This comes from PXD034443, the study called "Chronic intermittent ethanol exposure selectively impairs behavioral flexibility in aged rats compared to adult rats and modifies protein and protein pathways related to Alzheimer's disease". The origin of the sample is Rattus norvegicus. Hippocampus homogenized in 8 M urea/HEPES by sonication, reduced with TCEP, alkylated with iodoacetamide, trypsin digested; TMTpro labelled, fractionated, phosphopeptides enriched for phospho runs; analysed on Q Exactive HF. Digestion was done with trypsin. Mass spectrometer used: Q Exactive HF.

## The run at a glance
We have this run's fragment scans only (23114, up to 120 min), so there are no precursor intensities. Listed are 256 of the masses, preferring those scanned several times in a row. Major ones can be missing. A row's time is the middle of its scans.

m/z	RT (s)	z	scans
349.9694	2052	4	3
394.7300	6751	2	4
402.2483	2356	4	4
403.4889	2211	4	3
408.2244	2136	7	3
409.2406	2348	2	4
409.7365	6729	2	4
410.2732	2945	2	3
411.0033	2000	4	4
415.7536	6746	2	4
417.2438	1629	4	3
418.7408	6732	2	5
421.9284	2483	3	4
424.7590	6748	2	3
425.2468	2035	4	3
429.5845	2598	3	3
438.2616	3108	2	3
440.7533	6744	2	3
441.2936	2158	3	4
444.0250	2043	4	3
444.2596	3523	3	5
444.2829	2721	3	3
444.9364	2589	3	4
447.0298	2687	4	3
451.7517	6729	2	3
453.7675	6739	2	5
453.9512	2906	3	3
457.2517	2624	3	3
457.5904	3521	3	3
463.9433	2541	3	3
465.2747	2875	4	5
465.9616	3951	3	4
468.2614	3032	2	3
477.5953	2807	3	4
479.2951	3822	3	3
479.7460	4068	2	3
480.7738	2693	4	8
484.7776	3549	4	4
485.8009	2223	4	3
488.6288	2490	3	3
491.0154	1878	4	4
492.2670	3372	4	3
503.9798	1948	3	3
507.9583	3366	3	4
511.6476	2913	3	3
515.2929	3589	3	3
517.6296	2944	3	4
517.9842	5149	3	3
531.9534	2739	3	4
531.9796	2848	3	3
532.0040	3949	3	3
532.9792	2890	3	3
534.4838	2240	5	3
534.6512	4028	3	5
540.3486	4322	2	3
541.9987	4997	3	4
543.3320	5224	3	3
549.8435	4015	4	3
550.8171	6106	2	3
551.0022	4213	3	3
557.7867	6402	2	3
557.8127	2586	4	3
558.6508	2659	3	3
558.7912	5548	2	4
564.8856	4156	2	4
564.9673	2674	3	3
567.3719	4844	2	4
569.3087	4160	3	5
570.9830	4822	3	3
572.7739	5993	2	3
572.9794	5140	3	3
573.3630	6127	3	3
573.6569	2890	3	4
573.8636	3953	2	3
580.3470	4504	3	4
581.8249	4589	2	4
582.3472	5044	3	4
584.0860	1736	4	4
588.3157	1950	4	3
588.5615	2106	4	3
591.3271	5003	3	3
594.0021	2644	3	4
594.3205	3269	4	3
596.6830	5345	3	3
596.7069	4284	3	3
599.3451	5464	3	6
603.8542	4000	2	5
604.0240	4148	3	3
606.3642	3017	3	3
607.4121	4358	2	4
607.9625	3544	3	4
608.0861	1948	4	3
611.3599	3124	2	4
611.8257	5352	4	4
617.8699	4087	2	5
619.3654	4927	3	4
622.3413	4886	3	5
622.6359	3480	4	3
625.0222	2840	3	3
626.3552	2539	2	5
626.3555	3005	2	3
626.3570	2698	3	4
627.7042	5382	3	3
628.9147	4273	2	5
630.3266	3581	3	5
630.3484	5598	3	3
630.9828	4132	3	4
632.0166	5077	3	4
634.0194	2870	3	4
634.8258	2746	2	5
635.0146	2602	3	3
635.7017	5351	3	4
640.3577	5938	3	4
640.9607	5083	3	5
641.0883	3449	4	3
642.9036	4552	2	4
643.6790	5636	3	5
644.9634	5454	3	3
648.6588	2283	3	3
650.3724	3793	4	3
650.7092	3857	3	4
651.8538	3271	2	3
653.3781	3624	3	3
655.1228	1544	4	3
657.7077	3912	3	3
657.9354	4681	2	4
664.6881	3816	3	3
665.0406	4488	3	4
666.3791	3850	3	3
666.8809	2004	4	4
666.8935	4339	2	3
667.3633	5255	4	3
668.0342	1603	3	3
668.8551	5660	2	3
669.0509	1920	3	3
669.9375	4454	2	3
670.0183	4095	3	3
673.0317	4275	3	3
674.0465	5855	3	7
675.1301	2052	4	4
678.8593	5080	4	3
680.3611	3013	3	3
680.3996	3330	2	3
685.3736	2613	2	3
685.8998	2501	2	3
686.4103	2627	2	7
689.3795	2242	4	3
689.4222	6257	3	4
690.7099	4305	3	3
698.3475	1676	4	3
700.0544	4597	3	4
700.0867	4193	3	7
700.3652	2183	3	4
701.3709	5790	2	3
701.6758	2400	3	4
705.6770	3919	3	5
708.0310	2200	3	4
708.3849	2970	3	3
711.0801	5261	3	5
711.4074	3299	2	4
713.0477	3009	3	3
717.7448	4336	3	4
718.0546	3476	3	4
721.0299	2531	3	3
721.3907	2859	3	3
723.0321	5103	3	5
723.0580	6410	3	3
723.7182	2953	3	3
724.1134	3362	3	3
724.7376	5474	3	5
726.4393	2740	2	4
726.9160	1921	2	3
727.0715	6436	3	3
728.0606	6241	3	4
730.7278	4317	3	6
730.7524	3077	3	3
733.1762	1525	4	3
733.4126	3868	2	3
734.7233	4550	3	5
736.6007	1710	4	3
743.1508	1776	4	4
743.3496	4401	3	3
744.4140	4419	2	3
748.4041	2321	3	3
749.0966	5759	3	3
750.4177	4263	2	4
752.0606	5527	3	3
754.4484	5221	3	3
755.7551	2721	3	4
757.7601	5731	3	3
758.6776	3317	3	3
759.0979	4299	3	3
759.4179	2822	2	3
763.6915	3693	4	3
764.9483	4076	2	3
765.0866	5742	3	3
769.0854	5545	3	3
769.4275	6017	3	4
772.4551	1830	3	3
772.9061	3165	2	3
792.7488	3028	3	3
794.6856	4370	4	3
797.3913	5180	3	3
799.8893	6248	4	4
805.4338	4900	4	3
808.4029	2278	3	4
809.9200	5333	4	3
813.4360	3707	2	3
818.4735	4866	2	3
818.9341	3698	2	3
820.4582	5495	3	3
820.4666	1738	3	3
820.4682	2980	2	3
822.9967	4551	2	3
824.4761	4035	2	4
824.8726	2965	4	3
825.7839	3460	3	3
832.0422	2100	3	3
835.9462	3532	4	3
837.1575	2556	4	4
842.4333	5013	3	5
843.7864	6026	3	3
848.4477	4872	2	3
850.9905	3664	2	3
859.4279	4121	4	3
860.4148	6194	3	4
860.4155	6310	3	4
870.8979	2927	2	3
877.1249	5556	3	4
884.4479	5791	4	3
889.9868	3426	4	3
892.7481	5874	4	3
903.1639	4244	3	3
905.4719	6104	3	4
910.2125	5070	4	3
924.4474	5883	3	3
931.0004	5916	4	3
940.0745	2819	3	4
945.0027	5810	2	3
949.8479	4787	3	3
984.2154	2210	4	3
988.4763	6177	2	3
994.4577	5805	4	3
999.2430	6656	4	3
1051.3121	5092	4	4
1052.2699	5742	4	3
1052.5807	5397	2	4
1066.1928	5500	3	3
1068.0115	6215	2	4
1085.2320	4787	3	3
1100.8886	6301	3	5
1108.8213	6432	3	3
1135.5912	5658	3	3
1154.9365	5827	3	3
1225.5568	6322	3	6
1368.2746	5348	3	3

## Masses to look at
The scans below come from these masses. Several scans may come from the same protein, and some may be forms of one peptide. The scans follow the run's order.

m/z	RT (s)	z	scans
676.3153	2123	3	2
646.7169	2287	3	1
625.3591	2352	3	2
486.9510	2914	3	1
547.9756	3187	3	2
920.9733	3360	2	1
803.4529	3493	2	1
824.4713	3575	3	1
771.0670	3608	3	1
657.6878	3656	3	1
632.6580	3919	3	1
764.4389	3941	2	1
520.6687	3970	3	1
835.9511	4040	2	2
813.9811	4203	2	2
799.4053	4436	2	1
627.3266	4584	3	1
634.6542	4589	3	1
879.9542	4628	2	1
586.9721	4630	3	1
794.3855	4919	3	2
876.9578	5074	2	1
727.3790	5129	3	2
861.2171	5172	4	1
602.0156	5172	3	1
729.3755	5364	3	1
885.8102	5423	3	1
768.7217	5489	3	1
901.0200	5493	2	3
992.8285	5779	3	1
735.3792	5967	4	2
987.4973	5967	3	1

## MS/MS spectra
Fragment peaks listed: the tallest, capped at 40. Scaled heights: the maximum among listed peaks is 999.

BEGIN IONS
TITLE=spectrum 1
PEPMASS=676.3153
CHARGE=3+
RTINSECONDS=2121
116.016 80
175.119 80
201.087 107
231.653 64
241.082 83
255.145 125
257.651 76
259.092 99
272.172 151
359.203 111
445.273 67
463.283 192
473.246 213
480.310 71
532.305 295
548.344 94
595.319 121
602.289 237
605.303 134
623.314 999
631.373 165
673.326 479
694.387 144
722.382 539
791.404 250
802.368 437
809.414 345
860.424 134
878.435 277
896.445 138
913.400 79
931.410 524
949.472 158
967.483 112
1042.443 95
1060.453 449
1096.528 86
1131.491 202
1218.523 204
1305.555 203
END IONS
Best candidate: (tmtpro)-GTC(cam)VSSAEEEAENSPR
Probability: 99%
Also possible: none found
Protein: Ephrin type-A receptor 7 (Epha7, P54759)
Fragment annotation:
* 175.119 = y1
* 272.172 = y2
* 359.203 = y3
* 473.246 = y4
* 602.289 = y5
* 673.326 = y6
* 802.368 = y7
* 931.410 = y8
* 1060.453 = y9
* 1131.491 = y10
* 1218.523 = y11
* 1305.555 = y12
* 463.283 = b2
* 623.314 = b3
* 722.382 = b4
* 809.414 = b5
* 896.445 = b6
* 967.483 = b7
* 1096.528 = b8
* 255.145 = y2-NH3
* 913.400 = y8-H2O
* 1042.443 = y9-H2O
* 445.273 = b2-H2O
* 605.303 = b3-H2O
* 791.404 = b5-H2O
* 878.435 = b6-H2O
* 949.472 = b7-H2O
* 595.319 = a3
* 694.387 = a4
* 201.087 = int AE
* 241.082 = int EE-H2O
* 259.092 = int EE

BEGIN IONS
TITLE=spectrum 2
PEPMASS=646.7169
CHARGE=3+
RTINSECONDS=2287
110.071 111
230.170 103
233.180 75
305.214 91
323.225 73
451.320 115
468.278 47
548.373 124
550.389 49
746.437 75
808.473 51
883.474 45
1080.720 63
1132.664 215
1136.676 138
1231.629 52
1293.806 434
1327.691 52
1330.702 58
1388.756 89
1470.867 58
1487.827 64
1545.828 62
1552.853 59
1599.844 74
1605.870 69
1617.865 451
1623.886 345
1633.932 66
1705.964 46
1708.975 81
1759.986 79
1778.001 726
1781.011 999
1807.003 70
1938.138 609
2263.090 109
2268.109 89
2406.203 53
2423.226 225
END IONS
Best candidate: (tmtpro)-YTK(tmtpro)EEEVK(tmtpro)
Probability: 90%
Also possible: none found
Protein: Myotubularin-related protein 12 (Mtmr12, Q5FVM6)
Fragment annotation:
* 451.320 = y1
* 550.389 = y2
* 808.473 = y4
* 1470.867 = y7
* 468.278 = b1
* 1388.756 = b6
* 1487.827 = b7
* 1938.138 = parent
* 305.214 = whole tag

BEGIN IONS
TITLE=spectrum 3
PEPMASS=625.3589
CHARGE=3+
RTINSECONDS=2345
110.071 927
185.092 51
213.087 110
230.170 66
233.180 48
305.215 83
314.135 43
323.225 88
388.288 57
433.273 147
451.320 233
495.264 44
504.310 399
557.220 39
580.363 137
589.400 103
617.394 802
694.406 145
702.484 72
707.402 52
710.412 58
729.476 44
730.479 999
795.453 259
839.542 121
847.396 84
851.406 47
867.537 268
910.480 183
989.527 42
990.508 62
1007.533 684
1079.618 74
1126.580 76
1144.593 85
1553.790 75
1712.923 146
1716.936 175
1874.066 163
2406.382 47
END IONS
Best candidate: (tmtpro)-QAILHPDTNEK(tmtpro)
Probability: 99%
Also possible: none found
Protein: Sideroflexin-5 (Sfxn5, Q8CFD0)
Fragment annotation:
* 451.320 = y1
* 580.363 = y2
* 694.406 = y3
* 795.453 = y4
* 910.480 = y5
* 1007.533 = y6
* 1144.593 = y7
* 433.273 = b1
* 504.310 = b2
* 617.394 = b3
* 730.479 = b4
* 867.537 = b5
* 1079.618 = b7
* 989.527 = y6-H2O
* 990.508 = y6-NH3
* 495.264 = y6-H2O^2+
* 1126.580 = y7-H2O
* 589.400 = a3
* 702.484 = a4
* 839.542 = a5
* 1874.066 = parent
* 185.092 = int PD-CO
* 213.087 = int PD
* 314.135 = int PDT
* 557.220 = int PDTNE
* 110.071 = imm. H
* 305.215 = whole tag

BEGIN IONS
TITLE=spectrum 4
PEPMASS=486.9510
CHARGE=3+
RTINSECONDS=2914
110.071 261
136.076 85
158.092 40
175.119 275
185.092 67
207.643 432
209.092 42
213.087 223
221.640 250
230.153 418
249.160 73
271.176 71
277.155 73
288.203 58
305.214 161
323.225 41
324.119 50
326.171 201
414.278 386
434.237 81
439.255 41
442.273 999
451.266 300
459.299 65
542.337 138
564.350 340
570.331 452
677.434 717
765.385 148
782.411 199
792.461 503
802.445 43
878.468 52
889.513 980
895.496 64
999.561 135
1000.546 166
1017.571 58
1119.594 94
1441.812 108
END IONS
Best candidate: (tmtpro)-HQPDLIYLR
Probability: 99%
Also possible: none found
Protein: Sodium bicarbonate cotransporter 3 (Slc4a7, Q9R1N3)
Fragment annotation:
* 175.119 = y1
* 288.203 = y2
* 451.266 = y3
* 564.350 = y4
* 677.434 = y5
* 792.461 = y6
* 889.513 = y7
* 1017.571 = y8
* 442.273 = b1
* 221.640 = b1^2+
* 570.331 = b2
* 782.411 = b4
* 895.496 = b5
* 158.092 = y1-NH3
* 271.176 = y2-NH3
* 434.237 = y3-NH3
* 999.561 = y8-H2O
* 1000.546 = y8-NH3
* 277.155 = b2-NH3^2+
* 765.385 = b4-NH3
* 878.468 = b5-NH3
* 414.278 = a1
* 542.337 = a2
* 185.092 = int PD-CO
* 213.087 = int PD
* 326.171 = int PDL
* 439.255 = int PDLI
* 110.071 = imm. H
* 136.076 = imm. Y
* 305.214 = whole tag

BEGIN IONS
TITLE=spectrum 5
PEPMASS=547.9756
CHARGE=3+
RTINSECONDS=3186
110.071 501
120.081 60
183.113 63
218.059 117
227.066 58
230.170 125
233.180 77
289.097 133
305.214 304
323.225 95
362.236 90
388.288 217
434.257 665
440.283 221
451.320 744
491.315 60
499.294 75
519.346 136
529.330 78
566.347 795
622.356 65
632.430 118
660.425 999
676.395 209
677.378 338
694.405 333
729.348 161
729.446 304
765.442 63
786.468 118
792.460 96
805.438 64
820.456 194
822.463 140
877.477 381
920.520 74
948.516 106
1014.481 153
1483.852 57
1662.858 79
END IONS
Best candidate: (tmtpro)-ELLC(cam)GAQDK(tmtpro)
Probability: 99%
Also possible: none found
Protein: Calcium binding protein 39-like (Cab39l, F7FIZ4)
Fragment annotation:
* 451.320 = y1
* 566.347 = y2
* 694.405 = y3
* 765.442 = y4
* 822.463 = y5
* 434.257 = b1
* 660.425 = b3
* 820.456 = b4
* 877.477 = b5
* 948.516 = b6
* 676.395 = y3-H2O
* 677.378 = y3-NH3
* 805.438 = y5-NH3
* 529.330 = b2-H2O
* 519.346 = a2
* 632.430 = a3
* 792.460 = a4
* 920.520 = a6
* 218.059 = int C(cam)G
* 289.097 = int C(cam)GA
* 305.214 = whole tag

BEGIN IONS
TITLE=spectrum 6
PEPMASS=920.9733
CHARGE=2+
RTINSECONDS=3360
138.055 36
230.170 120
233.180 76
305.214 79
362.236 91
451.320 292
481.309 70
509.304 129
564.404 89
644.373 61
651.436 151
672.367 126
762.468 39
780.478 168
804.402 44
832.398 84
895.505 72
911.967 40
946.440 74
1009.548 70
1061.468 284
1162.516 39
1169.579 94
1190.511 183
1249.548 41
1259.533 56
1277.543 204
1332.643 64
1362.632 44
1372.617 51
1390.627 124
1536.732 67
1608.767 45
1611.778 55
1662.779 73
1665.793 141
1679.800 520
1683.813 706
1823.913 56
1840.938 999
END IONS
Best candidate: (tmtpro)-GFYC(cam)NDESIK(tmtpro)
Probability: 99%
Also possible: none found
Protein: Phospholipid phosphatase 3 (Plpp3, P97544)
Fragment annotation:
* 451.320 = y1
* 564.404 = y2
* 651.436 = y3
* 780.478 = y4
* 895.505 = y5
* 1009.548 = y6
* 1169.579 = y7
* 1332.643 = y8
* 362.236 = b1
* 509.304 = b2
* 672.367 = b3
* 832.398 = b4
* 946.440 = b5
* 1061.468 = b6
* 1190.511 = b7
* 1277.543 = b8
* 1390.627 = b9
* 762.468 = y4-H2O
* 1259.533 = b8-H2O
* 1372.617 = b9-H2O
* 481.309 = a2
* 644.373 = a3
* 804.402 = a4
* 1162.516 = a7
* 1249.548 = a8
* 1362.632 = a9
* 911.967 = parent-H2O^2+
* 1840.938 = parent
* 305.214 = whole tag

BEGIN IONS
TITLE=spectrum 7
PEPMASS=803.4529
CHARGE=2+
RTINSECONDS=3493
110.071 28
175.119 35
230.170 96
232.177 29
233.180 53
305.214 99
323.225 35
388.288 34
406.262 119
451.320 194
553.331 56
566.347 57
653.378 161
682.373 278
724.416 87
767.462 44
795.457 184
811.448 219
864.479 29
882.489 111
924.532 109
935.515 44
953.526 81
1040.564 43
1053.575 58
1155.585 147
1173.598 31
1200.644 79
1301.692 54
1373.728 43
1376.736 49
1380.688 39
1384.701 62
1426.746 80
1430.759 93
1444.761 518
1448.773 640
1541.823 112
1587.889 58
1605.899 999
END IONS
Best candidate: (tmtpro)-TFEISASDK(tmtpro)
Probability: 99%
Also possible: none found
Protein: Switching B-cell complex subunit SWAP70 (Swap70, D3ZRE7)
Fragment annotation:
* 451.320 = y1
* 566.347 = y2
* 653.378 = y3
* 724.416 = y4
* 811.448 = y5
* 924.532 = y6
* 1053.575 = y7
* 1200.644 = y8
* 406.262 = b1
* 553.331 = b2
* 682.373 = b3
* 795.457 = b4
* 882.489 = b5
* 953.526 = b6
* 1040.564 = b7
* 1155.585 = b8
* 864.479 = b5-H2O
* 935.515 = b6-H2O
* 767.462 = a4
* 1605.899 = parent
* 305.214 = whole tag

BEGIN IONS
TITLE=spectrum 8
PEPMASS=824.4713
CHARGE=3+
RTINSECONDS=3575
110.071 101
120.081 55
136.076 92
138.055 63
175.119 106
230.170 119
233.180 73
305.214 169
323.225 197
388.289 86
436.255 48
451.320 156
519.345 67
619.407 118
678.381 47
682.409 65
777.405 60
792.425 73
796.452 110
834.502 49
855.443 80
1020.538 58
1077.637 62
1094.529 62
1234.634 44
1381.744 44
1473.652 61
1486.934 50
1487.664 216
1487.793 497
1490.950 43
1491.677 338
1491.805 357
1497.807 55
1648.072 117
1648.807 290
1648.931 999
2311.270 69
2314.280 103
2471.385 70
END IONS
Best candidate: (tmtpro)-MLENVEVN(deam)GEK(tmtpro)PAK(tmtpro)
Probability: 85%
Also possible: none found
Protein: Peptidyl-prolyl cis-trans isomerase D (Ppid, Q6DGG0)
Fragment annotation:
* 451.320 = y1
* 619.407 = y3
* 436.255 = b1
* 678.381 = b3
* 792.425 = b4
* 1020.538 = b6
* 1234.634 = b8
* 2471.385 = parent
* 305.214 = whole tag

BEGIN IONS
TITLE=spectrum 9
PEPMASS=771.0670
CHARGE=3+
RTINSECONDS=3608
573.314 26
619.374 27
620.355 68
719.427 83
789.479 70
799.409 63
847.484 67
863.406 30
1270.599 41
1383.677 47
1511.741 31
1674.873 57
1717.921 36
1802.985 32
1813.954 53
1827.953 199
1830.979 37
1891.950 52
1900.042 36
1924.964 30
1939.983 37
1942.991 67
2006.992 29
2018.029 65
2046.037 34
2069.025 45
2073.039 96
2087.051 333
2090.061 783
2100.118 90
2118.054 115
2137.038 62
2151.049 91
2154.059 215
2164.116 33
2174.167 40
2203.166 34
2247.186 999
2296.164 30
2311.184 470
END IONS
Best candidate: (tmtpro)-DSIVQLC(cam)TARPERPM(ox)AF
Probability: 80%
Also possible: (tmtpro)-DSIVQLC(cam)TARPERP(ox)MAF [5%]
The doubt is over which residue is modified.
Protein: cAMP-dependent protein kinase type I-alpha regulatory subunit (Prkar1a, P09456)
Fragment annotation (best match):
* 863.406 = y7
* 1891.950 = y16
* 620.355 = b3
* 719.427 = b4
* 847.484 = b5
* 1674.873 = b12
* 1830.979 = b13
* 573.314 = y5-CH4SO
* 799.409 = y7-CH4SO
* 1827.953 = y16-CH4SO
* 1813.954 = b13-NH3
* 1802.985 = a13
* 2311.184 = parent

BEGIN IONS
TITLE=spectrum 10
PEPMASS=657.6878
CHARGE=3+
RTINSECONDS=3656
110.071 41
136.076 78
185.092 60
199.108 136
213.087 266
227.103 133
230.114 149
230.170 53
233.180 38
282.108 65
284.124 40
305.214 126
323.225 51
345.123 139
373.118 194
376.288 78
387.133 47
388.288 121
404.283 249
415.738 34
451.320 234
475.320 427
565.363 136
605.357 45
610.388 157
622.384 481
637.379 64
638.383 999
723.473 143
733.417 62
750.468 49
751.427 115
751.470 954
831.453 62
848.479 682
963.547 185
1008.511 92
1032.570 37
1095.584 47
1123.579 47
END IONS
Best candidate: (tmtpro)-VAYLPDC(cam)PEGNK(tmtpro)
Probability: 99%
Also possible: none found
Protein: E3 ubiquitin-protein ligase (Dtx3, A0A0G2JYQ5)
Fragment annotation:
* 451.320 = y1
* 565.363 = y2
* 622.384 = y3
* 751.427 = y4
* 848.479 = y5
* 1008.511 = y6
* 404.283 = b1
* 475.320 = b2
* 638.383 = b3
* 751.470 = b4
* 963.547 = b6
* 1123.579 = b7
* 605.357 = y3-NH3
* 733.417 = y4-H2O
* 831.453 = y5-NH3
* 415.738 = y5-H2O^2+
* 376.288 = a1
* 610.388 = a3
* 723.473 = a4
* 1095.584 = a7
* 185.092 = int PD-CO
* 199.108 = int PE-CO
* 213.087 = int PD
* 227.103 = int PE
* 284.124 = int PEG
* 373.118 = int PDC(cam)
* 387.133 = int C(cam)PE
* 136.076 = imm. Y
* 305.214 = whole tag

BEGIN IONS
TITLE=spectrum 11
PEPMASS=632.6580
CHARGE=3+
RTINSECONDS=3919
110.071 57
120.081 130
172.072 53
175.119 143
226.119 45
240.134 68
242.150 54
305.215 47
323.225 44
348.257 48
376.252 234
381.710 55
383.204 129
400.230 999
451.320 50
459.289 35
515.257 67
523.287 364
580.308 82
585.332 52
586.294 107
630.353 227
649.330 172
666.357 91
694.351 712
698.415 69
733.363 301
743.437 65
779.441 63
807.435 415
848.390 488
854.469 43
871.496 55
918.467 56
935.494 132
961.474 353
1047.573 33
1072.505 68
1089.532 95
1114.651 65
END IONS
Best candidate: (tmtpro)-AM(ox)GNLQIDFADPQR
Probability: 99%
Also possible: none found
Protein: Guanine nucleotide-binding protein G(i) subunit alpha-2 (Gnai2, P04897)
Fragment annotation:
* 175.119 = y1
* 400.230 = y3
* 515.257 = y4
* 586.294 = y5
* 733.363 = y6
* 848.390 = y7
* 961.474 = y8
* 1089.532 = y9
* 376.252 = b1
* 523.287 = b2
* 580.308 = b3
* 694.351 = b4
* 807.435 = b5
* 935.494 = b6
* 383.204 = y3-NH3
* 1072.505 = y9-NH3
* 459.289 = b2-CH4SO
* 630.353 = b4-CH4SO
* 743.437 = b5-CH4SO
* 871.496 = b6-CH4SO
* 918.467 = b6-NH3
* 348.257 = a1
* 666.357 = a4
* 779.441 = a5
* 172.072 = int GN
* 226.119 = int PQ
* 242.150 = int LQ
* 120.081 = imm. F
* 305.215 = whole tag

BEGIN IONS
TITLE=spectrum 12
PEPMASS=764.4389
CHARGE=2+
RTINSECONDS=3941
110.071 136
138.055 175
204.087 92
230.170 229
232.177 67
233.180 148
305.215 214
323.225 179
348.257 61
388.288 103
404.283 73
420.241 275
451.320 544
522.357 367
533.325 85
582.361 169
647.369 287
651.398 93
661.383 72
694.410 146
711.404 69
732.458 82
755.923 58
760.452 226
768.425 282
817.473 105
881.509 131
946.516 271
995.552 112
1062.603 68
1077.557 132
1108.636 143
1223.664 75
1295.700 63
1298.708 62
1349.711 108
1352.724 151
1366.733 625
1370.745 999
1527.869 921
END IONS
Best candidate: (tmtpro)-DLNLGEMK(tmtpro)
Probability: 99%
Also possible: none found
Protein: Programmed cell death protein 4 (Pdcd4, Q9JID1)
Fragment annotation:
* 451.320 = y1
* 582.361 = y2
* 711.404 = y3
* 768.425 = y4
* 881.509 = y5
* 995.552 = y6
* 1108.636 = y7
* 420.241 = b1
* 533.325 = b2
* 647.369 = b3
* 760.452 = b4
* 817.473 = b5
* 946.516 = b6
* 1077.557 = b7
* 732.458 = a4
* 755.923 = parent-NH3^2+
* 1527.869 = parent
* 305.215 = whole tag

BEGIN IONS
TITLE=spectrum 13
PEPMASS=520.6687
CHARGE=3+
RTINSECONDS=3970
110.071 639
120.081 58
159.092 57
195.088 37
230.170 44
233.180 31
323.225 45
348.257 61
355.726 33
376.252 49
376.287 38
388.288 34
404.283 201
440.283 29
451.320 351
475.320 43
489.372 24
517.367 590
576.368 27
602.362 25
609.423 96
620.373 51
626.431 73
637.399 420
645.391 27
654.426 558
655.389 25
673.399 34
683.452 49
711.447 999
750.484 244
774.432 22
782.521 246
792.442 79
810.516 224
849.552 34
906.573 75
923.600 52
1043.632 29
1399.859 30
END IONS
Best candidate: (tmtpro)-VLHGVLWK(tmtpro)
Probability: 99%
Also possible: none found
Protein: tRNA (uracil-5-)-methyltransferase homolog A (Trmt2a, A6JSH8)
Fragment annotation:
* 451.320 = y1
* 637.399 = y2
* 750.484 = y3
* 849.552 = y4
* 906.573 = y5
* 1043.632 = y6
* 404.283 = b1
* 517.367 = b2
* 654.426 = b3
* 711.447 = b4
* 810.516 = b5
* 923.600 = b6
* 620.373 = y2-NH3
* 376.287 = a1
* 489.372 = a2
* 626.431 = a3
* 683.452 = a4
* 782.521 = a5
* 195.088 = int HG
* 110.071 = imm. H
* 159.092 = imm. W

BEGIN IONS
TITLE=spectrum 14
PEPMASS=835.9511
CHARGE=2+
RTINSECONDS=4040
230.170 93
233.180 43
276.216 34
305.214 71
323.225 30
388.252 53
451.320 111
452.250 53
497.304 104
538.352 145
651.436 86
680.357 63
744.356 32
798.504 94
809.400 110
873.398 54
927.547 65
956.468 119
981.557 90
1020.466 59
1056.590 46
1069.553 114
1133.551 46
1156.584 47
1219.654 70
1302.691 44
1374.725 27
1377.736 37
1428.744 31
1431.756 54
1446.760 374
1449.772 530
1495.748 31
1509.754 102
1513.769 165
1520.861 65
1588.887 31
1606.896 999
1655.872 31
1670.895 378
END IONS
Best candidate: (tmtpro)-M(ox)YEEFLSK(tmtpro)
Probability: 99%
Also possible: none found
Protein: cAMP-dependent protein kinase type I-alpha regulatory subunit (Prkar1a, P09456) (or a close relative)
Fragment annotation:
* 451.320 = y1
* 538.352 = y2
* 651.436 = y3
* 798.504 = y4
* 927.547 = y5
* 1056.590 = y6
* 1219.654 = y7
* 452.250 = b1
* 744.356 = b3
* 873.398 = b4
* 1020.466 = b5
* 1133.551 = b6
* 680.357 = b3-CH4SO
* 809.400 = b4-CH4SO
* 956.468 = b5-CH4SO
* 1069.553 = b6-CH4SO
* 1156.584 = b7-CH4SO
* 1670.895 = parent
* 305.214 = whole tag

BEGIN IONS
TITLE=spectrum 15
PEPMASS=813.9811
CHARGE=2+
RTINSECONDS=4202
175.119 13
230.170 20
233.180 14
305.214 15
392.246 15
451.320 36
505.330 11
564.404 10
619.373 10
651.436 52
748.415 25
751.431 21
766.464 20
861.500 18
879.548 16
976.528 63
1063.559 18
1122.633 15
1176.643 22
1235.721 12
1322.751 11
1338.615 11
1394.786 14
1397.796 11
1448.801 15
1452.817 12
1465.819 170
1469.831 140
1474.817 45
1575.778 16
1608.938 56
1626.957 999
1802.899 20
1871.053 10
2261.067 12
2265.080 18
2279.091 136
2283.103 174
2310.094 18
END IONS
Best candidate: (tmtpro)-SLNELDSLK(tmtpro)
Probability: 90%
Also possible: none found
Protein: a variant or close relative of Oxysterol-binding protein (Osbp, D4A9D8)
Fragment annotation:
* 451.320 = y1
* 564.404 = y2
* 651.436 = y3
* 766.464 = y4
* 879.548 = y5
* 1122.633 = y7
* 1235.721 = y8
* 392.246 = b1
* 505.330 = b2
* 619.373 = b3
* 748.415 = b4
* 861.500 = b5
* 976.528 = b6
* 1063.559 = b7
* 1176.643 = b8
* 1626.957 = parent
* 305.214 = whole tag

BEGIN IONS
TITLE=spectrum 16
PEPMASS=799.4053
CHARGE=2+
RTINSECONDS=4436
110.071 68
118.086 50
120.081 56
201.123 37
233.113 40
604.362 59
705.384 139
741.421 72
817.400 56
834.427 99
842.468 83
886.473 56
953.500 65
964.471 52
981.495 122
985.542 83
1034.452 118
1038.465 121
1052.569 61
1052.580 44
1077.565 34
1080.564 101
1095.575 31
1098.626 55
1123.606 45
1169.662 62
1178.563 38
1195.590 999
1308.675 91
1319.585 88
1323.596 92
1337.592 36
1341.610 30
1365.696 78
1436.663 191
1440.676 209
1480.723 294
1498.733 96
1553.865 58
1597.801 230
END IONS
Best candidate: (tmtpro)-REDEFVDLGDV
Probability: 99%
Also possible: none found
Protein: Myotubularin-related protein 12 (Mtmr12, Q5FVM6)
Fragment annotation:
* 118.086 = y1
* 233.113 = y2
* 705.384 = b3
* 834.427 = b4
* 981.495 = b5
* 1080.564 = b6
* 1195.590 = b7
* 1308.675 = b8
* 1365.696 = b9
* 1480.723 = b10
* 817.400 = b4-NH3
* 964.471 = b5-NH3
* 1178.563 = b7-NH3
* 953.500 = a5
* 1052.569 = a6
* 1597.801 = parent
* 120.081 = imm. F

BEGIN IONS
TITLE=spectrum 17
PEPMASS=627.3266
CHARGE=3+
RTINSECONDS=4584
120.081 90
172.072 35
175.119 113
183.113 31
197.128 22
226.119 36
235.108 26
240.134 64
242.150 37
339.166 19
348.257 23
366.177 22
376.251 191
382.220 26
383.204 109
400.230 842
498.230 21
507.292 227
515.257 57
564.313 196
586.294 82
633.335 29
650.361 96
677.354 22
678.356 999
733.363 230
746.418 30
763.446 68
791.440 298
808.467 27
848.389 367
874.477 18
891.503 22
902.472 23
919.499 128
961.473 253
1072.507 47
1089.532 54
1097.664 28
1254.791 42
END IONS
Relative to scan 11, this peptide measures about 15.99 Da lighter. Recurring here: that scan's y1, y3, y4, y5, y6, y7, y8 and y9. Moved by the same mass: scan 11's b2 to 507.292, b3 to 564.313, b4 to 678.356, b5 to 791.440, b6 to 919.499.
Best candidate: (tmtpro)-AMGNLQIDFADPQR
Probability: 99%
Also possible: none found
Protein: Guanine nucleotide-binding protein G(i) subunit alpha-2 (Gnai2, P04897)
Fragment annotation:
* 175.119 = y1
* 400.230 = y3
* 515.257 = y4
* 586.294 = y5
* 733.363 = y6
* 848.389 = y7
* 961.473 = y8
* 1089.532 = y9
* 376.251 = b1
* 507.292 = b2
* 564.313 = b3
* 678.356 = b4
* 791.440 = b5
* 919.499 = b6
* 382.220 = y3-H2O
* 383.204 = y3-NH3
* 498.230 = y4-NH3
* 1072.507 = y9-NH3
* 902.472 = b6-NH3
* 348.257 = a1
* 650.361 = a4
* 763.446 = a5
* 891.503 = a6
* 172.072 = int GN
* 226.119 = int PQ
* 242.150 = int LQ
* 120.081 = imm. F

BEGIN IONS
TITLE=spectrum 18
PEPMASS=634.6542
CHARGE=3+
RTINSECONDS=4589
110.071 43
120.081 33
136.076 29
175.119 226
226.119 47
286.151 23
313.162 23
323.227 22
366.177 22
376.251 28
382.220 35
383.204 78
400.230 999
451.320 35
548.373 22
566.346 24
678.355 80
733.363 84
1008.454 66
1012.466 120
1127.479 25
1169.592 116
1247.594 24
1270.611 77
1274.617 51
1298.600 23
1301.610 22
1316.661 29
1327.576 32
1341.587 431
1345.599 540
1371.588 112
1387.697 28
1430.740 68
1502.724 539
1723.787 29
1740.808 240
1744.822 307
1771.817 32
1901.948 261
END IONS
Compared with scan 17, the neutral mass is about 21.98 Da heavier. Shared peaks include that scan's b1, b4, y1, y3 and y6.
Best candidate: (tmtpro)-AMGNLQIDFADPQR plus a sodium ion in place of a proton (+21.982 Da), site not determined
Probability: 90%
Also possible: none found
Protein: Guanine nucleotide-binding protein G(i) subunit alpha-2 (Gnai2, P04897)
Fragment annotation:
* 175.119 = y1
* 400.230 = y3
* 733.363 = y6
* 376.251 = b1
* 678.355 = b4
* 1169.592 = b8
* 1316.661 = b9
* 1387.697 = b10
* 1502.724 = b11
* 286.151 = y2-NH3
* 382.220 = y3-H2O
* 383.204 = y3-NH3
* 1901.948 = parent
* 226.119 = int PQ
* 120.081 = imm. F

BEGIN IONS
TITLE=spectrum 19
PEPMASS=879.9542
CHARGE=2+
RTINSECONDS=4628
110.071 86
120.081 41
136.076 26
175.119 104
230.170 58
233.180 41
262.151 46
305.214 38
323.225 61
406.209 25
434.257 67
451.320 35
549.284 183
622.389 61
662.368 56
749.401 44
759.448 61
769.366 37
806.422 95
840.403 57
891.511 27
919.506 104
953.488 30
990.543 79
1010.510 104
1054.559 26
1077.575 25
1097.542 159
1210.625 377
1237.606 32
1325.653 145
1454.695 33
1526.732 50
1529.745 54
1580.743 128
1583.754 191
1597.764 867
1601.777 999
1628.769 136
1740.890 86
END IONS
Best candidate: (tmtpro)-EDISGIASC(cam)VFTR
Probability: 99%
Also possible: none found
Protein: Lethal(2) giant larvae protein homolog 1 (Llgl1, Q8K4K5)
Fragment annotation:
* 175.119 = y1
* 769.366 = y6
* 840.403 = y7
* 953.488 = y8
* 1010.510 = y9
* 1097.542 = y10
* 1210.625 = y11
* 1325.653 = y12
* 434.257 = b1
* 549.284 = b2
* 662.368 = b3
* 749.401 = b4
* 806.422 = b5
* 919.506 = b6
* 990.543 = b7
* 1077.575 = b8
* 1237.606 = b9
* 406.209 = y3-NH3
* 891.511 = a6
* 120.081 = imm. F
* 305.214 = whole tag

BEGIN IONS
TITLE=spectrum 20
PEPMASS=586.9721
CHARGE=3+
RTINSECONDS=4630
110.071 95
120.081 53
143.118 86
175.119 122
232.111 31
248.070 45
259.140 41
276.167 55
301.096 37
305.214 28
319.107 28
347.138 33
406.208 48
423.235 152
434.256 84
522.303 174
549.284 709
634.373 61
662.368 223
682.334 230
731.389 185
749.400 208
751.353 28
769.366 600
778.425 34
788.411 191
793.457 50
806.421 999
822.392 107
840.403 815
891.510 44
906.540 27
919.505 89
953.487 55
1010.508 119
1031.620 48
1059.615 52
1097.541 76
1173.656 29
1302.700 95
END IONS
The same neutral mass as scan 19, in a different charge state and at about the same time. Recurring here: scan 19's b5, b6, y1, y6, y7, y8, y9 and y10.
Best candidate: (tmtpro)-EDISGIASC(cam)VFTR
Probability: 99%
Also possible: none found
Protein: Lethal(2) giant larvae protein homolog 1 (Llgl1, Q8K4K5)
Fragment annotation:
* 175.119 = y1
* 276.167 = y2
* 423.235 = y3
* 522.303 = y4
* 682.334 = y5
* 769.366 = y6
* 840.403 = y7
* 953.487 = y8
* 1010.508 = y9
* 1097.541 = y10
* 434.256 = b1
* 549.284 = b2
* 662.368 = b3
* 749.400 = b4
* 806.421 = b5
* 919.505 = b6
* 259.140 = y2-NH3
* 406.208 = y3-NH3
* 751.353 = y6-H2O
* 822.392 = y7-H2O
* 731.389 = b4-H2O
* 788.411 = b5-H2O
* 634.373 = a3
* 778.425 = a5
* 891.510 = a6
* 248.070 = int SC(cam)
* 301.096 = int ASC(cam)-H2O
* 319.107 = int ASC(cam)
* 347.138 = int SC(cam)V
* 120.081 = imm. F
* 305.214 = whole tag

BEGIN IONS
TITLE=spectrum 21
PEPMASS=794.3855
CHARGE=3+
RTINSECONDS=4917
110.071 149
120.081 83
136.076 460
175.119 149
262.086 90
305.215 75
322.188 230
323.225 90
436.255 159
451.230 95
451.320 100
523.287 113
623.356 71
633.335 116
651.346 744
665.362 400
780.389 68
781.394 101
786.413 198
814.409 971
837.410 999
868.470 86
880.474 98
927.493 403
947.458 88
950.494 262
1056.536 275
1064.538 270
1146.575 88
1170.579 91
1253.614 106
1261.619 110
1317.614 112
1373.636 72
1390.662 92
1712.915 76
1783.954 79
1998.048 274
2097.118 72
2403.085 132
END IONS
Best candidate: (tmtpro)-MSQYLENM(ox)NIGDTIEFR
Probability: 99%
Also possible: none found
Protein: NADH-cytochrome b5 reductase 3 (Cyb5r3, P20070)
Fragment annotation:
* 175.119 = y1
* 322.188 = y2
* 451.230 = y3
* 665.362 = y5
* 780.389 = y6
* 837.410 = y7
* 950.494 = y8
* 1064.538 = y9
* 436.255 = b1
* 523.287 = b2
* 651.346 = b3
* 814.409 = b4
* 927.493 = b5
* 1056.536 = b6
* 1170.579 = b7
* 1317.614 = b8
* 1261.619 = y11-CH4SO
* 1390.662 = y12-CH4SO
* 633.335 = b3-H2O
* 1253.614 = b8-CH4SO
* 623.356 = a3
* 786.413 = a4
* 262.086 = int NM(ox)
* 120.081 = imm. F
* 136.076 = imm. Y
* 305.215 = whole tag

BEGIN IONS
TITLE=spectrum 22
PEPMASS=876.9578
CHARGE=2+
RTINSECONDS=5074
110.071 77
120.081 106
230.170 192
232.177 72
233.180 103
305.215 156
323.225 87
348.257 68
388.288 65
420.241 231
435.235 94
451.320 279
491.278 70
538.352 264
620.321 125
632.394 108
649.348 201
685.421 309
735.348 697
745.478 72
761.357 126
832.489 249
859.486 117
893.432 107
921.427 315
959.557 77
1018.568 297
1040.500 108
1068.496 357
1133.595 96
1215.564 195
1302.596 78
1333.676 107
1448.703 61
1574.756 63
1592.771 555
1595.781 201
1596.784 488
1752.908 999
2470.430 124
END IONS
Best candidate: (tmtpro)-DAEDWFFSK(tmtpro)
Probability: 99%
Also possible: none found
Protein: Keratin, type I cytoskeletal 17 (Krt17, Q6IFU8) (or a close relative), a common contaminant
Fragment annotation:
* 451.320 = y1
* 538.352 = y2
* 685.421 = y3
* 832.489 = y4
* 1018.568 = y5
* 1133.595 = y6
* 1333.676 = y8
* 420.241 = b1
* 491.278 = b2
* 620.321 = b3
* 735.348 = b4
* 921.427 = b5
* 1068.496 = b6
* 1215.564 = b7
* 1302.596 = b8
* 893.432 = a5
* 1040.500 = a6
* 1752.908 = parent
* 120.081 = imm. F
* 305.215 = whole tag

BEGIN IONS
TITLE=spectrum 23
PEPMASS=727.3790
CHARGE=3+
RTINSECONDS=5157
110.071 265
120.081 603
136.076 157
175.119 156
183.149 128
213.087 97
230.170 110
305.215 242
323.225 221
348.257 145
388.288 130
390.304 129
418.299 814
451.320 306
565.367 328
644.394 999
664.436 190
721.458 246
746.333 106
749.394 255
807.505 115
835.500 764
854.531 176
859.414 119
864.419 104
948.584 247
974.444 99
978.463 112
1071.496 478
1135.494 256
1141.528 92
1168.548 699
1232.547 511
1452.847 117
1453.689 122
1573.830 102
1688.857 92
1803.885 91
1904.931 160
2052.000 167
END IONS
Best candidate: (tmtpro)-LFVGNLPPDITEEEM(ox)R
Probability: 99%
Also possible: none found
Protein: Non-POU domain-containing octamer-binding protein (Nono, Q5FVM4)
Fragment annotation:
* 175.119 = y1
* 1135.494 = y9
* 1232.547 = y10
* 418.299 = b1
* 565.367 = b2
* 664.436 = b3
* 721.458 = b4
* 835.500 = b5
* 948.584 = b6
* 746.333 = y6-CH4SO
* 859.414 = y7-CH4SO
* 974.444 = y8-CH4SO
* 1071.496 = y9-CH4SO
* 1168.548 = y10-CH4SO
* 390.304 = a1
* 807.505 = a5
* 213.087 = int PD
* 120.081 = imm. F
* 305.215 = whole tag

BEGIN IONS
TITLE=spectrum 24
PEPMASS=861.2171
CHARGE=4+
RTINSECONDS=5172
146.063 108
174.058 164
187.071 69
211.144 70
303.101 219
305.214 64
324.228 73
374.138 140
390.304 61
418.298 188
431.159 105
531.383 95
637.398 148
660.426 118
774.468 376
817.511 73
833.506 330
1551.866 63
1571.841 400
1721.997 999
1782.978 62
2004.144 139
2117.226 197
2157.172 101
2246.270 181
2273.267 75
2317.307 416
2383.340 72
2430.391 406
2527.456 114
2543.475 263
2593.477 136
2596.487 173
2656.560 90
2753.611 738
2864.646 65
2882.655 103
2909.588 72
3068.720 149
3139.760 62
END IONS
Best candidate: (ac)-MEAGEEPLLLAELK(tmtpro)PGRPHQFDWK(tmtpro)
Probability: 99%
Also possible: none found
Protein: WD repeat and SOCS box-containing protein 2 (Wsb2, Q66HE3)
Fragment annotation:
* 637.398 = y2
* 1571.841 = y10
* 2004.144 = y11
* 2117.226 = y12
* 2246.270 = y13
* 2317.307 = y14
* 2430.391 = y15
* 2543.475 = y16
* 2656.560 = y17
* 2753.611 = y18
* 2882.655 = y19
* 3068.720 = y21
* 3139.760 = y22
* 174.058 = b1
* 303.101 = b2
* 374.138 = b3
* 431.159 = b4
* 2864.646 = y19-H2O
* 146.063 = a1
* 187.071 = int GE
* 211.144 = int PL
* 324.228 = int PLL
* 305.214 = whole tag

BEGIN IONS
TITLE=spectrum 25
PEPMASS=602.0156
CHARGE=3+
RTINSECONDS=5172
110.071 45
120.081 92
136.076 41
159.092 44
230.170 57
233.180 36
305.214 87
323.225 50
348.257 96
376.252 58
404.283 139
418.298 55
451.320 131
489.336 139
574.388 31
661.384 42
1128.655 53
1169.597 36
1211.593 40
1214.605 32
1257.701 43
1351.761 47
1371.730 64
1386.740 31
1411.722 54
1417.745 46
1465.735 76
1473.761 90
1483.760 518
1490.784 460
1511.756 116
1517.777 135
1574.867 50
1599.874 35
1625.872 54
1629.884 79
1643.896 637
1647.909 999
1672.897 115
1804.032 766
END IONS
Best candidate: (tmtpro)-LEETLEQLAK(tmtpro) with a sodium ion in place of a proton (+21.982 Da); the site is not settled
Probability: 35%
Also possible: none found
Protein: Oxysterol-binding protein (Osbp, D4A9D8), if the peptide is right
Fragment annotation:
* 451.320 = y1
* 1128.655 = y7
* 1257.701 = y8
* 1386.740 = y9
* 418.298 = b1
* 1169.597 = b7
* 1804.032 = parent
* 305.214 = whole tag

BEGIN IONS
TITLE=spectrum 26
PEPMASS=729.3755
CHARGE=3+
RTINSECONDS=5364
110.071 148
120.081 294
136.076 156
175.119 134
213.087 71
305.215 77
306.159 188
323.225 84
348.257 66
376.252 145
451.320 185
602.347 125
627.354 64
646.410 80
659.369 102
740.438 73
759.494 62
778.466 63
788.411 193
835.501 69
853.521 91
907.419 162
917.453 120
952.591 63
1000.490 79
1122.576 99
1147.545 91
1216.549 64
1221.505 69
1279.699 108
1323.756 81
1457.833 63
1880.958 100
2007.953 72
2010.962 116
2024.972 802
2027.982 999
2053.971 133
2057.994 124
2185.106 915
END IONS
Best candidate: (tmtpro)-LFVGNLPPDITEEEMR and a sodium ion in place of a proton (+21.982 Da), position not fixed by the fragments
Probability: 40%
Also possible: none found
Protein: Non-POU domain-containing octamer-binding protein (Nono, Q5FVM4), if the peptide is right
Fragment annotation:
* 175.119 = y1
* 306.159 = y2
* 907.419 = y7
* 835.501 = b5
* 1279.699 = b9
* 1880.958 = b14
* 1221.505 = y10-NH3
* 120.081 = imm. F
* 305.215 = whole tag

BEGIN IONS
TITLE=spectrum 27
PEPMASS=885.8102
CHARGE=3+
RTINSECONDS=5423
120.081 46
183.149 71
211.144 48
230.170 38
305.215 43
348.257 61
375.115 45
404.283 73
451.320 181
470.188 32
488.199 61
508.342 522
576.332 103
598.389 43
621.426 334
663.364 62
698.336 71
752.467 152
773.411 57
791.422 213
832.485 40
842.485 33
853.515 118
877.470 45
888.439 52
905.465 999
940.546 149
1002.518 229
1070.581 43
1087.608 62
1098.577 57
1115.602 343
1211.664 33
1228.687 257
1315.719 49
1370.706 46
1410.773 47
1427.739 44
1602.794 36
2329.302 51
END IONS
Best candidate: (tmtpro)-VGDSQNPLLSDGDLSTMIGK(tmtpro)
Probability: 99%
Also possible: none found
Protein: Transcription initiation factor IIB (Gtf2b, P62916)
Fragment annotation:
* 451.320 = y1
* 508.342 = y2
* 621.426 = y3
* 752.467 = y4
* 853.515 = y5
* 940.546 = y6
* 1427.739 = y11
* 404.283 = b1
* 576.332 = b3
* 663.364 = b4
* 791.422 = b5
* 905.465 = b6
* 1002.518 = b7
* 1115.602 = b8
* 1228.687 = b9
* 1315.719 = b10
* 1602.794 = b13
* 773.411 = b5-H2O
* 888.439 = b6-NH3
* 1098.577 = b8-NH3
* 1211.664 = b9-NH3
* 877.470 = a6
* 1087.608 = a8
* 183.149 = int PL-CO
* 211.144 = int PL
* 375.115 = int SDGD
* 305.215 = whole tag

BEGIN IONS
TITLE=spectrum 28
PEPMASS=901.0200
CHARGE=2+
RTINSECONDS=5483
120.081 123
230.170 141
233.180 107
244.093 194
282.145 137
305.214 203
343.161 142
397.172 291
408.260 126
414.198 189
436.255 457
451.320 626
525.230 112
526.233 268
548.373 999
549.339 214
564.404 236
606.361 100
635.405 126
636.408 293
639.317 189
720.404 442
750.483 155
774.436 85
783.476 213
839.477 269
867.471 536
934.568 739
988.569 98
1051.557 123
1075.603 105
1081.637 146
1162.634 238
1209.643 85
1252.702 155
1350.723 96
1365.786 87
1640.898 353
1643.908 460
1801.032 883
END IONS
Best candidate: (tmtpro)-MIGNFPSWLK(tmtpro)
Probability: 99%
Also possible: none found
Protein: Protein TANC2 (Tanc2, F1LTE0)
Fragment annotation:
* 451.320 = y1
* 564.404 = y2
* 750.483 = y3
* 934.568 = y5
* 1081.637 = y6
* 1252.702 = y8
* 1365.786 = y9
* 436.255 = b1
* 549.339 = b2
* 606.361 = b3
* 720.404 = b4
* 867.471 = b5
* 1051.557 = b7
* 1350.723 = b9
* 408.260 = a1
* 839.477 = a5
* 1801.032 = parent
* 120.081 = imm. F
* 305.214 = whole tag

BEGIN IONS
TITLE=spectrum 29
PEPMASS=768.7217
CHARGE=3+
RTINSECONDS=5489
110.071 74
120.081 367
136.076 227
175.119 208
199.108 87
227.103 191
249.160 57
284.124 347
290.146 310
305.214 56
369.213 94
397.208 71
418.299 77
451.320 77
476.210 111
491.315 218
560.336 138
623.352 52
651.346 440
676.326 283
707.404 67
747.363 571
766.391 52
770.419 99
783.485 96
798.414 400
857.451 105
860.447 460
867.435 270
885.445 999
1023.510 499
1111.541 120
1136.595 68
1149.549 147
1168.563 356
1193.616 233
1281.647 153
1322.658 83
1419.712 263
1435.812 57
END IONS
Best candidate: (tmtpro)-SVC(cam)FSPEGLYLATVADDR
Probability: 99%
Also possible: none found
Protein: WD repeat and SOCS box-containing protein 2 (Wsb2, Q66HE3)
Fragment annotation:
* 175.119 = y1
* 290.146 = y2
* 476.210 = y4
* 676.326 = y6
* 747.363 = y7
* 860.447 = y8
* 1023.510 = y9
* 1136.595 = y10
* 1193.616 = y11
* 1322.658 = y12
* 1419.712 = y13
* 491.315 = b2
* 651.346 = b3
* 798.414 = b4
* 885.445 = b5
* 1111.541 = b7
* 1168.563 = b8
* 1281.647 = b9
* 867.435 = b5-H2O
* 623.352 = a3
* 770.419 = a4
* 857.451 = a5
* 199.108 = int PE-CO
* 227.103 = int PE
* 284.124 = int PEG
* 397.208 = int PEGL
* 120.081 = imm. F
* 136.076 = imm. Y
* 305.214 = whole tag

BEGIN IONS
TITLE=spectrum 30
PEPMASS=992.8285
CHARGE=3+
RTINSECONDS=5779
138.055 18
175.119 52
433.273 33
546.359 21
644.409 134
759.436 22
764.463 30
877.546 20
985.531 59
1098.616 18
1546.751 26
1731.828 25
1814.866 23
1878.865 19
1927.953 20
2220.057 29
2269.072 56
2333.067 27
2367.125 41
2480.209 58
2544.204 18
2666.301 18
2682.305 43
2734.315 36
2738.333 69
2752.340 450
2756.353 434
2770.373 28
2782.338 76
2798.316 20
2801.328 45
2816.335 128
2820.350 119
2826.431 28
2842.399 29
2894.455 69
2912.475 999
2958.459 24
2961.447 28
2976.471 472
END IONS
Best candidate: (tmtpro)-QLFALSC(cam)AAEEQGM(ox)LPEDLSGVIR + a sodium ion in place of a proton (+21.982 Da) (site open)
Probability: 40%
Also possible: none found
Protein: Guanine nucleotide-binding protein G(i) subunit alpha-2 (Gnai2, P04897), if the peptide is right
Fragment annotation:
* 175.119 = y1
* 644.409 = y6
* 759.436 = y7
* 985.531 = y9
* 1098.616 = y10
* 2544.204 = y23
* 433.273 = b1
* 546.359 = b2
* 764.463 = b4
* 877.546 = b5
* 1546.751 = b11
* 1731.828 = b13
* 1878.865 = b14
* 2333.067 = b18
* 2220.057 = y21-CH4SO
* 2367.125 = y22-CH4SO
* 2480.209 = y23-CH4SO
* 1814.866 = b14-CH4SO
* 1927.953 = b15-CH4SO
* 2269.072 = b18-CH4SO
* 2976.471 = parent

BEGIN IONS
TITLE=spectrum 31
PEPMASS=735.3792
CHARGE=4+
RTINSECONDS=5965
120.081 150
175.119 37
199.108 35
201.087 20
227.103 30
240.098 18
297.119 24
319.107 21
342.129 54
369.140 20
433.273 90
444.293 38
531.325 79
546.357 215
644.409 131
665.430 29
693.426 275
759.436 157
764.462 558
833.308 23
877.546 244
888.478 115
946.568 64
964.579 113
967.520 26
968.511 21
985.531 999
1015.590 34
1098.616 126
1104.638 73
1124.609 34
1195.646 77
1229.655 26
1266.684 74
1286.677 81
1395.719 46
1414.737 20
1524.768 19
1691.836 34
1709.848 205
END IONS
Best candidate: (tmtpro)-QLFALSC(cam)AAEEQGMLPEDLSGVIR
Probability: 99%
Also possible: none found
Protein: Guanine nucleotide-binding protein G(i) subunit alpha-2 (Gnai2, P04897)
Fragment annotation:
* 175.119 = y1
* 444.293 = y4
* 531.325 = y5
* 644.409 = y6
* 759.436 = y7
* 888.478 = y8
* 985.531 = y9
* 1098.616 = y10
* 1229.655 = y11
* 1286.677 = y12
* 1414.737 = y13
* 433.273 = b1
* 546.357 = b2
* 693.426 = b3
* 764.462 = b4
* 877.546 = b5
* 964.579 = b6
* 1124.609 = b7
* 1195.646 = b8
* 1266.684 = b9
* 1395.719 = b10
* 1524.768 = b11
* 1709.848 = b13
* 967.520 = y9-H2O
* 968.511 = y9-NH3
* 946.568 = b6-H2O
* 1691.836 = b13-H2O
* 665.430 = a3
* 199.108 = int PE-CO
* 201.087 = int AE
* 227.103 = int PE
* 319.107 = int SC(cam)A
* 342.129 = int PED
* 120.081 = imm. F

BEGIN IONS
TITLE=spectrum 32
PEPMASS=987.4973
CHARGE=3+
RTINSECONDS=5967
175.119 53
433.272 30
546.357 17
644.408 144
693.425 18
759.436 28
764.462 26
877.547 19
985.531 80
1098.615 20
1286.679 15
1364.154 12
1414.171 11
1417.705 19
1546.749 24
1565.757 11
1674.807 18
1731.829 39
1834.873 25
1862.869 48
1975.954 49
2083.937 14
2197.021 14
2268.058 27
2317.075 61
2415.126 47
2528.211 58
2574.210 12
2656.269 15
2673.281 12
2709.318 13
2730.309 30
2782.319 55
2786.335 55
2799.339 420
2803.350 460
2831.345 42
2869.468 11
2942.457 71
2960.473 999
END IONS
Relative to scan 31, the neutral mass is about 21.98 Da heavier. Recurring here: scan 31's b4, b5, y1, y6, y7, y9, y10 and y12. Shifted by that mass: scan 31's b10 to 1417.705, b11 to 1546.749, b13 to 1731.829.
Best candidate: (tmtpro)-QLFALSC(cam)AAEEQGMLPEDLSGVIR with a sodium ion in place of a proton (+21.982 Da); the site is not settled
Probability: 90%
Also possible: none found
Protein: Guanine nucleotide-binding protein G(i) subunit alpha-2 (Gnai2, P04897)
Fragment annotation:
* 175.119 = y1
* 644.408 = y6
* 759.436 = y7
* 985.531 = y9
* 1098.615 = y10
* 1286.679 = y12
* 2083.937 = y19
* 2197.021 = y20
* 2268.058 = y21
* 2415.126 = y22
* 2528.211 = y23
* 433.272 = b1
* 546.357 = b2
* 693.425 = b3
* 764.462 = b4
* 877.547 = b5
* 1417.705 = b10
* 1546.749 = b11
* 1674.807 = b12
* 1731.829 = b13
* 1862.869 = b14
* 1975.954 = b15
* 2317.075 = b18
* 2574.210 = b21
* 2673.281 = b22
* 2656.269 = b22-NH3
* 1834.873 = a14
* 2960.473 = parent

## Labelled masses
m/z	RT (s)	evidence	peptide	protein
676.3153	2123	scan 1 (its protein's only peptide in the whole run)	(tmtpro)-GTC(cam)VSSAEEEAENSPR	Epha7 (rests on one peptide)
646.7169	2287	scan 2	(tmtpro)-YTK(tmtpro)EEEVK(tmtpro)	Mtmr12
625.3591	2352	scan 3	(tmtpro)-QAILHPDTNEK(tmtpro)	Sfxn5
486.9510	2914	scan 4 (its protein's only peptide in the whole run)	(tmtpro)-HQPDLIYLR	Slc4a7 (rests on one peptide)
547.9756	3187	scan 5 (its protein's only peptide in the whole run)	(tmtpro)-ELLC(cam)GAQDK(tmtpro)	Cab39l (rests on one peptide)
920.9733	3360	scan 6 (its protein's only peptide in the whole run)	(tmtpro)-GFYC(cam)NDESIK(tmtpro)	Plpp3 (rests on one peptide)
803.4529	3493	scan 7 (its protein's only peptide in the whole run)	(tmtpro)-TFEISASDK(tmtpro)	Swap70 (rests on one peptide)
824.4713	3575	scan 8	(tmtpro)-MLENVEVN(deam)GEK(tmtpro)PAK(tmtpro)	Ppid
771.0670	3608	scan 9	(tmtpro)-DSIVQLC(cam)TARPERPM(ox)AF (site uncertain)	Prkar1a
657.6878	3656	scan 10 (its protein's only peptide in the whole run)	(tmtpro)-VAYLPDC(cam)PEGNK(tmtpro)	Dtx3 (rests on one peptide)
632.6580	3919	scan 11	(tmtpro)-AM(ox)GNLQIDFADPQR	Gnai2
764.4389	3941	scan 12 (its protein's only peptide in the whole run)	(tmtpro)-DLNLGEMK(tmtpro)	Pdcd4 (rests on one peptide)
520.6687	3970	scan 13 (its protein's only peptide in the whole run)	(tmtpro)-VLHGVLWK(tmtpro)	Trmt2a (rests on one peptide)
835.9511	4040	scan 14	(tmtpro)-M(ox)YEEFLSK(tmtpro)	Prkar1a (or a close relative)
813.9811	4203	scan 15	(tmtpro)-SLNELDSLK(tmtpro)	a variant or close relative of Osbp
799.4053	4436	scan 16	(tmtpro)-REDEFVDLGDV	Mtmr12
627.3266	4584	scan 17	(tmtpro)-AMGNLQIDFADPQR	Gnai2
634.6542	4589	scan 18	(tmtpro)-AMGNLQIDFADPQR, carrying a sodium ion in place of a proton (+21.982 Da) at an undetermined site	Gnai2
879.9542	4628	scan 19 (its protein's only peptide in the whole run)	(tmtpro)-EDISGIASC(cam)VFTR	Llgl1 (rests on one peptide)
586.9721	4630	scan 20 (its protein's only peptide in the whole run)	(tmtpro)-EDISGIASC(cam)VFTR	Llgl1 (rests on one peptide)
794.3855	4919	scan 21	(tmtpro)-MSQYLENM(ox)NIGDTIEFR	Cyb5r3
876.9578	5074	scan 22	(tmtpro)-DAEDWFFSK(tmtpro)	Krt17 (or a close relative), a contaminant
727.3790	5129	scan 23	(tmtpro)-LFVGNLPPDITEEEM(ox)R	Nono
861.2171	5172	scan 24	(ac)-MEAGEEPLLLAELK(tmtpro)PGRPHQFDWK(tmtpro)	Wsb2
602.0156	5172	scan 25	(tmtpro)-LEETLEQLAK(tmtpro) + a sodium ion in place of a proton (+21.982 Da) (site open) (only a guess)	Osbp, if the peptide is right
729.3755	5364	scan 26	(tmtpro)-LFVGNLPPDITEEEMR, carrying a sodium ion in place of a proton (+21.982 Da) at an undetermined site (only a guess)	Nono, if the peptide is right
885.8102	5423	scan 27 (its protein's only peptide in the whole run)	(tmtpro)-VGDSQNPLLSDGDLSTMIGK(tmtpro)	Gtf2b (rests on one peptide)
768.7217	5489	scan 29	(tmtpro)-SVC(cam)FSPEGLYLATVADDR	Wsb2
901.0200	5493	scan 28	(tmtpro)-MIGNFPSWLK(tmtpro)	Tanc2
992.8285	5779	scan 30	(tmtpro)-QLFALSC(cam)AAEEQGM(ox)LPEDLSGVIR with a sodium ion in place of a proton (+21.982 Da) (unlocalised) (only a guess)	Gnai2, if the peptide is right
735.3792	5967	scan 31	(tmtpro)-QLFALSC(cam)AAEEQGMLPEDLSGVIR	Gnai2
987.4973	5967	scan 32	(tmtpro)-QLFALSC(cam)AAEEQGMLPEDLSGVIR + a sodium ion in place of a proton (+21.982 Da) (site open)	Gnai2

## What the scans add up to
- Scans 2 and 16: 2 peptides of Myotubularin-related protein 12 (Mtmr12, Q5FVM6). These scans cover residues 157-164 and 738-748 of its 748 residues.
- Scans 9 and 14: 2 peptides of cAMP-dependent protein kinase type I-alpha regulatory subunit (Prkar1a, P09456). These scans cover residues 33-49 and 245-252 of its 381 residues. 1 of the peptides could also come from a close relative.
- Scans 11, 17, 18, 31 and 32: 2 peptides of Guanine nucleotide-binding protein G(i) subunit alpha-2 (Gnai2, P04897). These scans cover residues 87-100 and 106-129 of its 355 residues. Scan 30 may belong here too.
- Scans 24 and 29: 2 peptides of WD repeat and SOCS box-containing protein 2 (Wsb2, Q66HE3). These scans cover residues 1-24 and 298-315 of its 404 residues.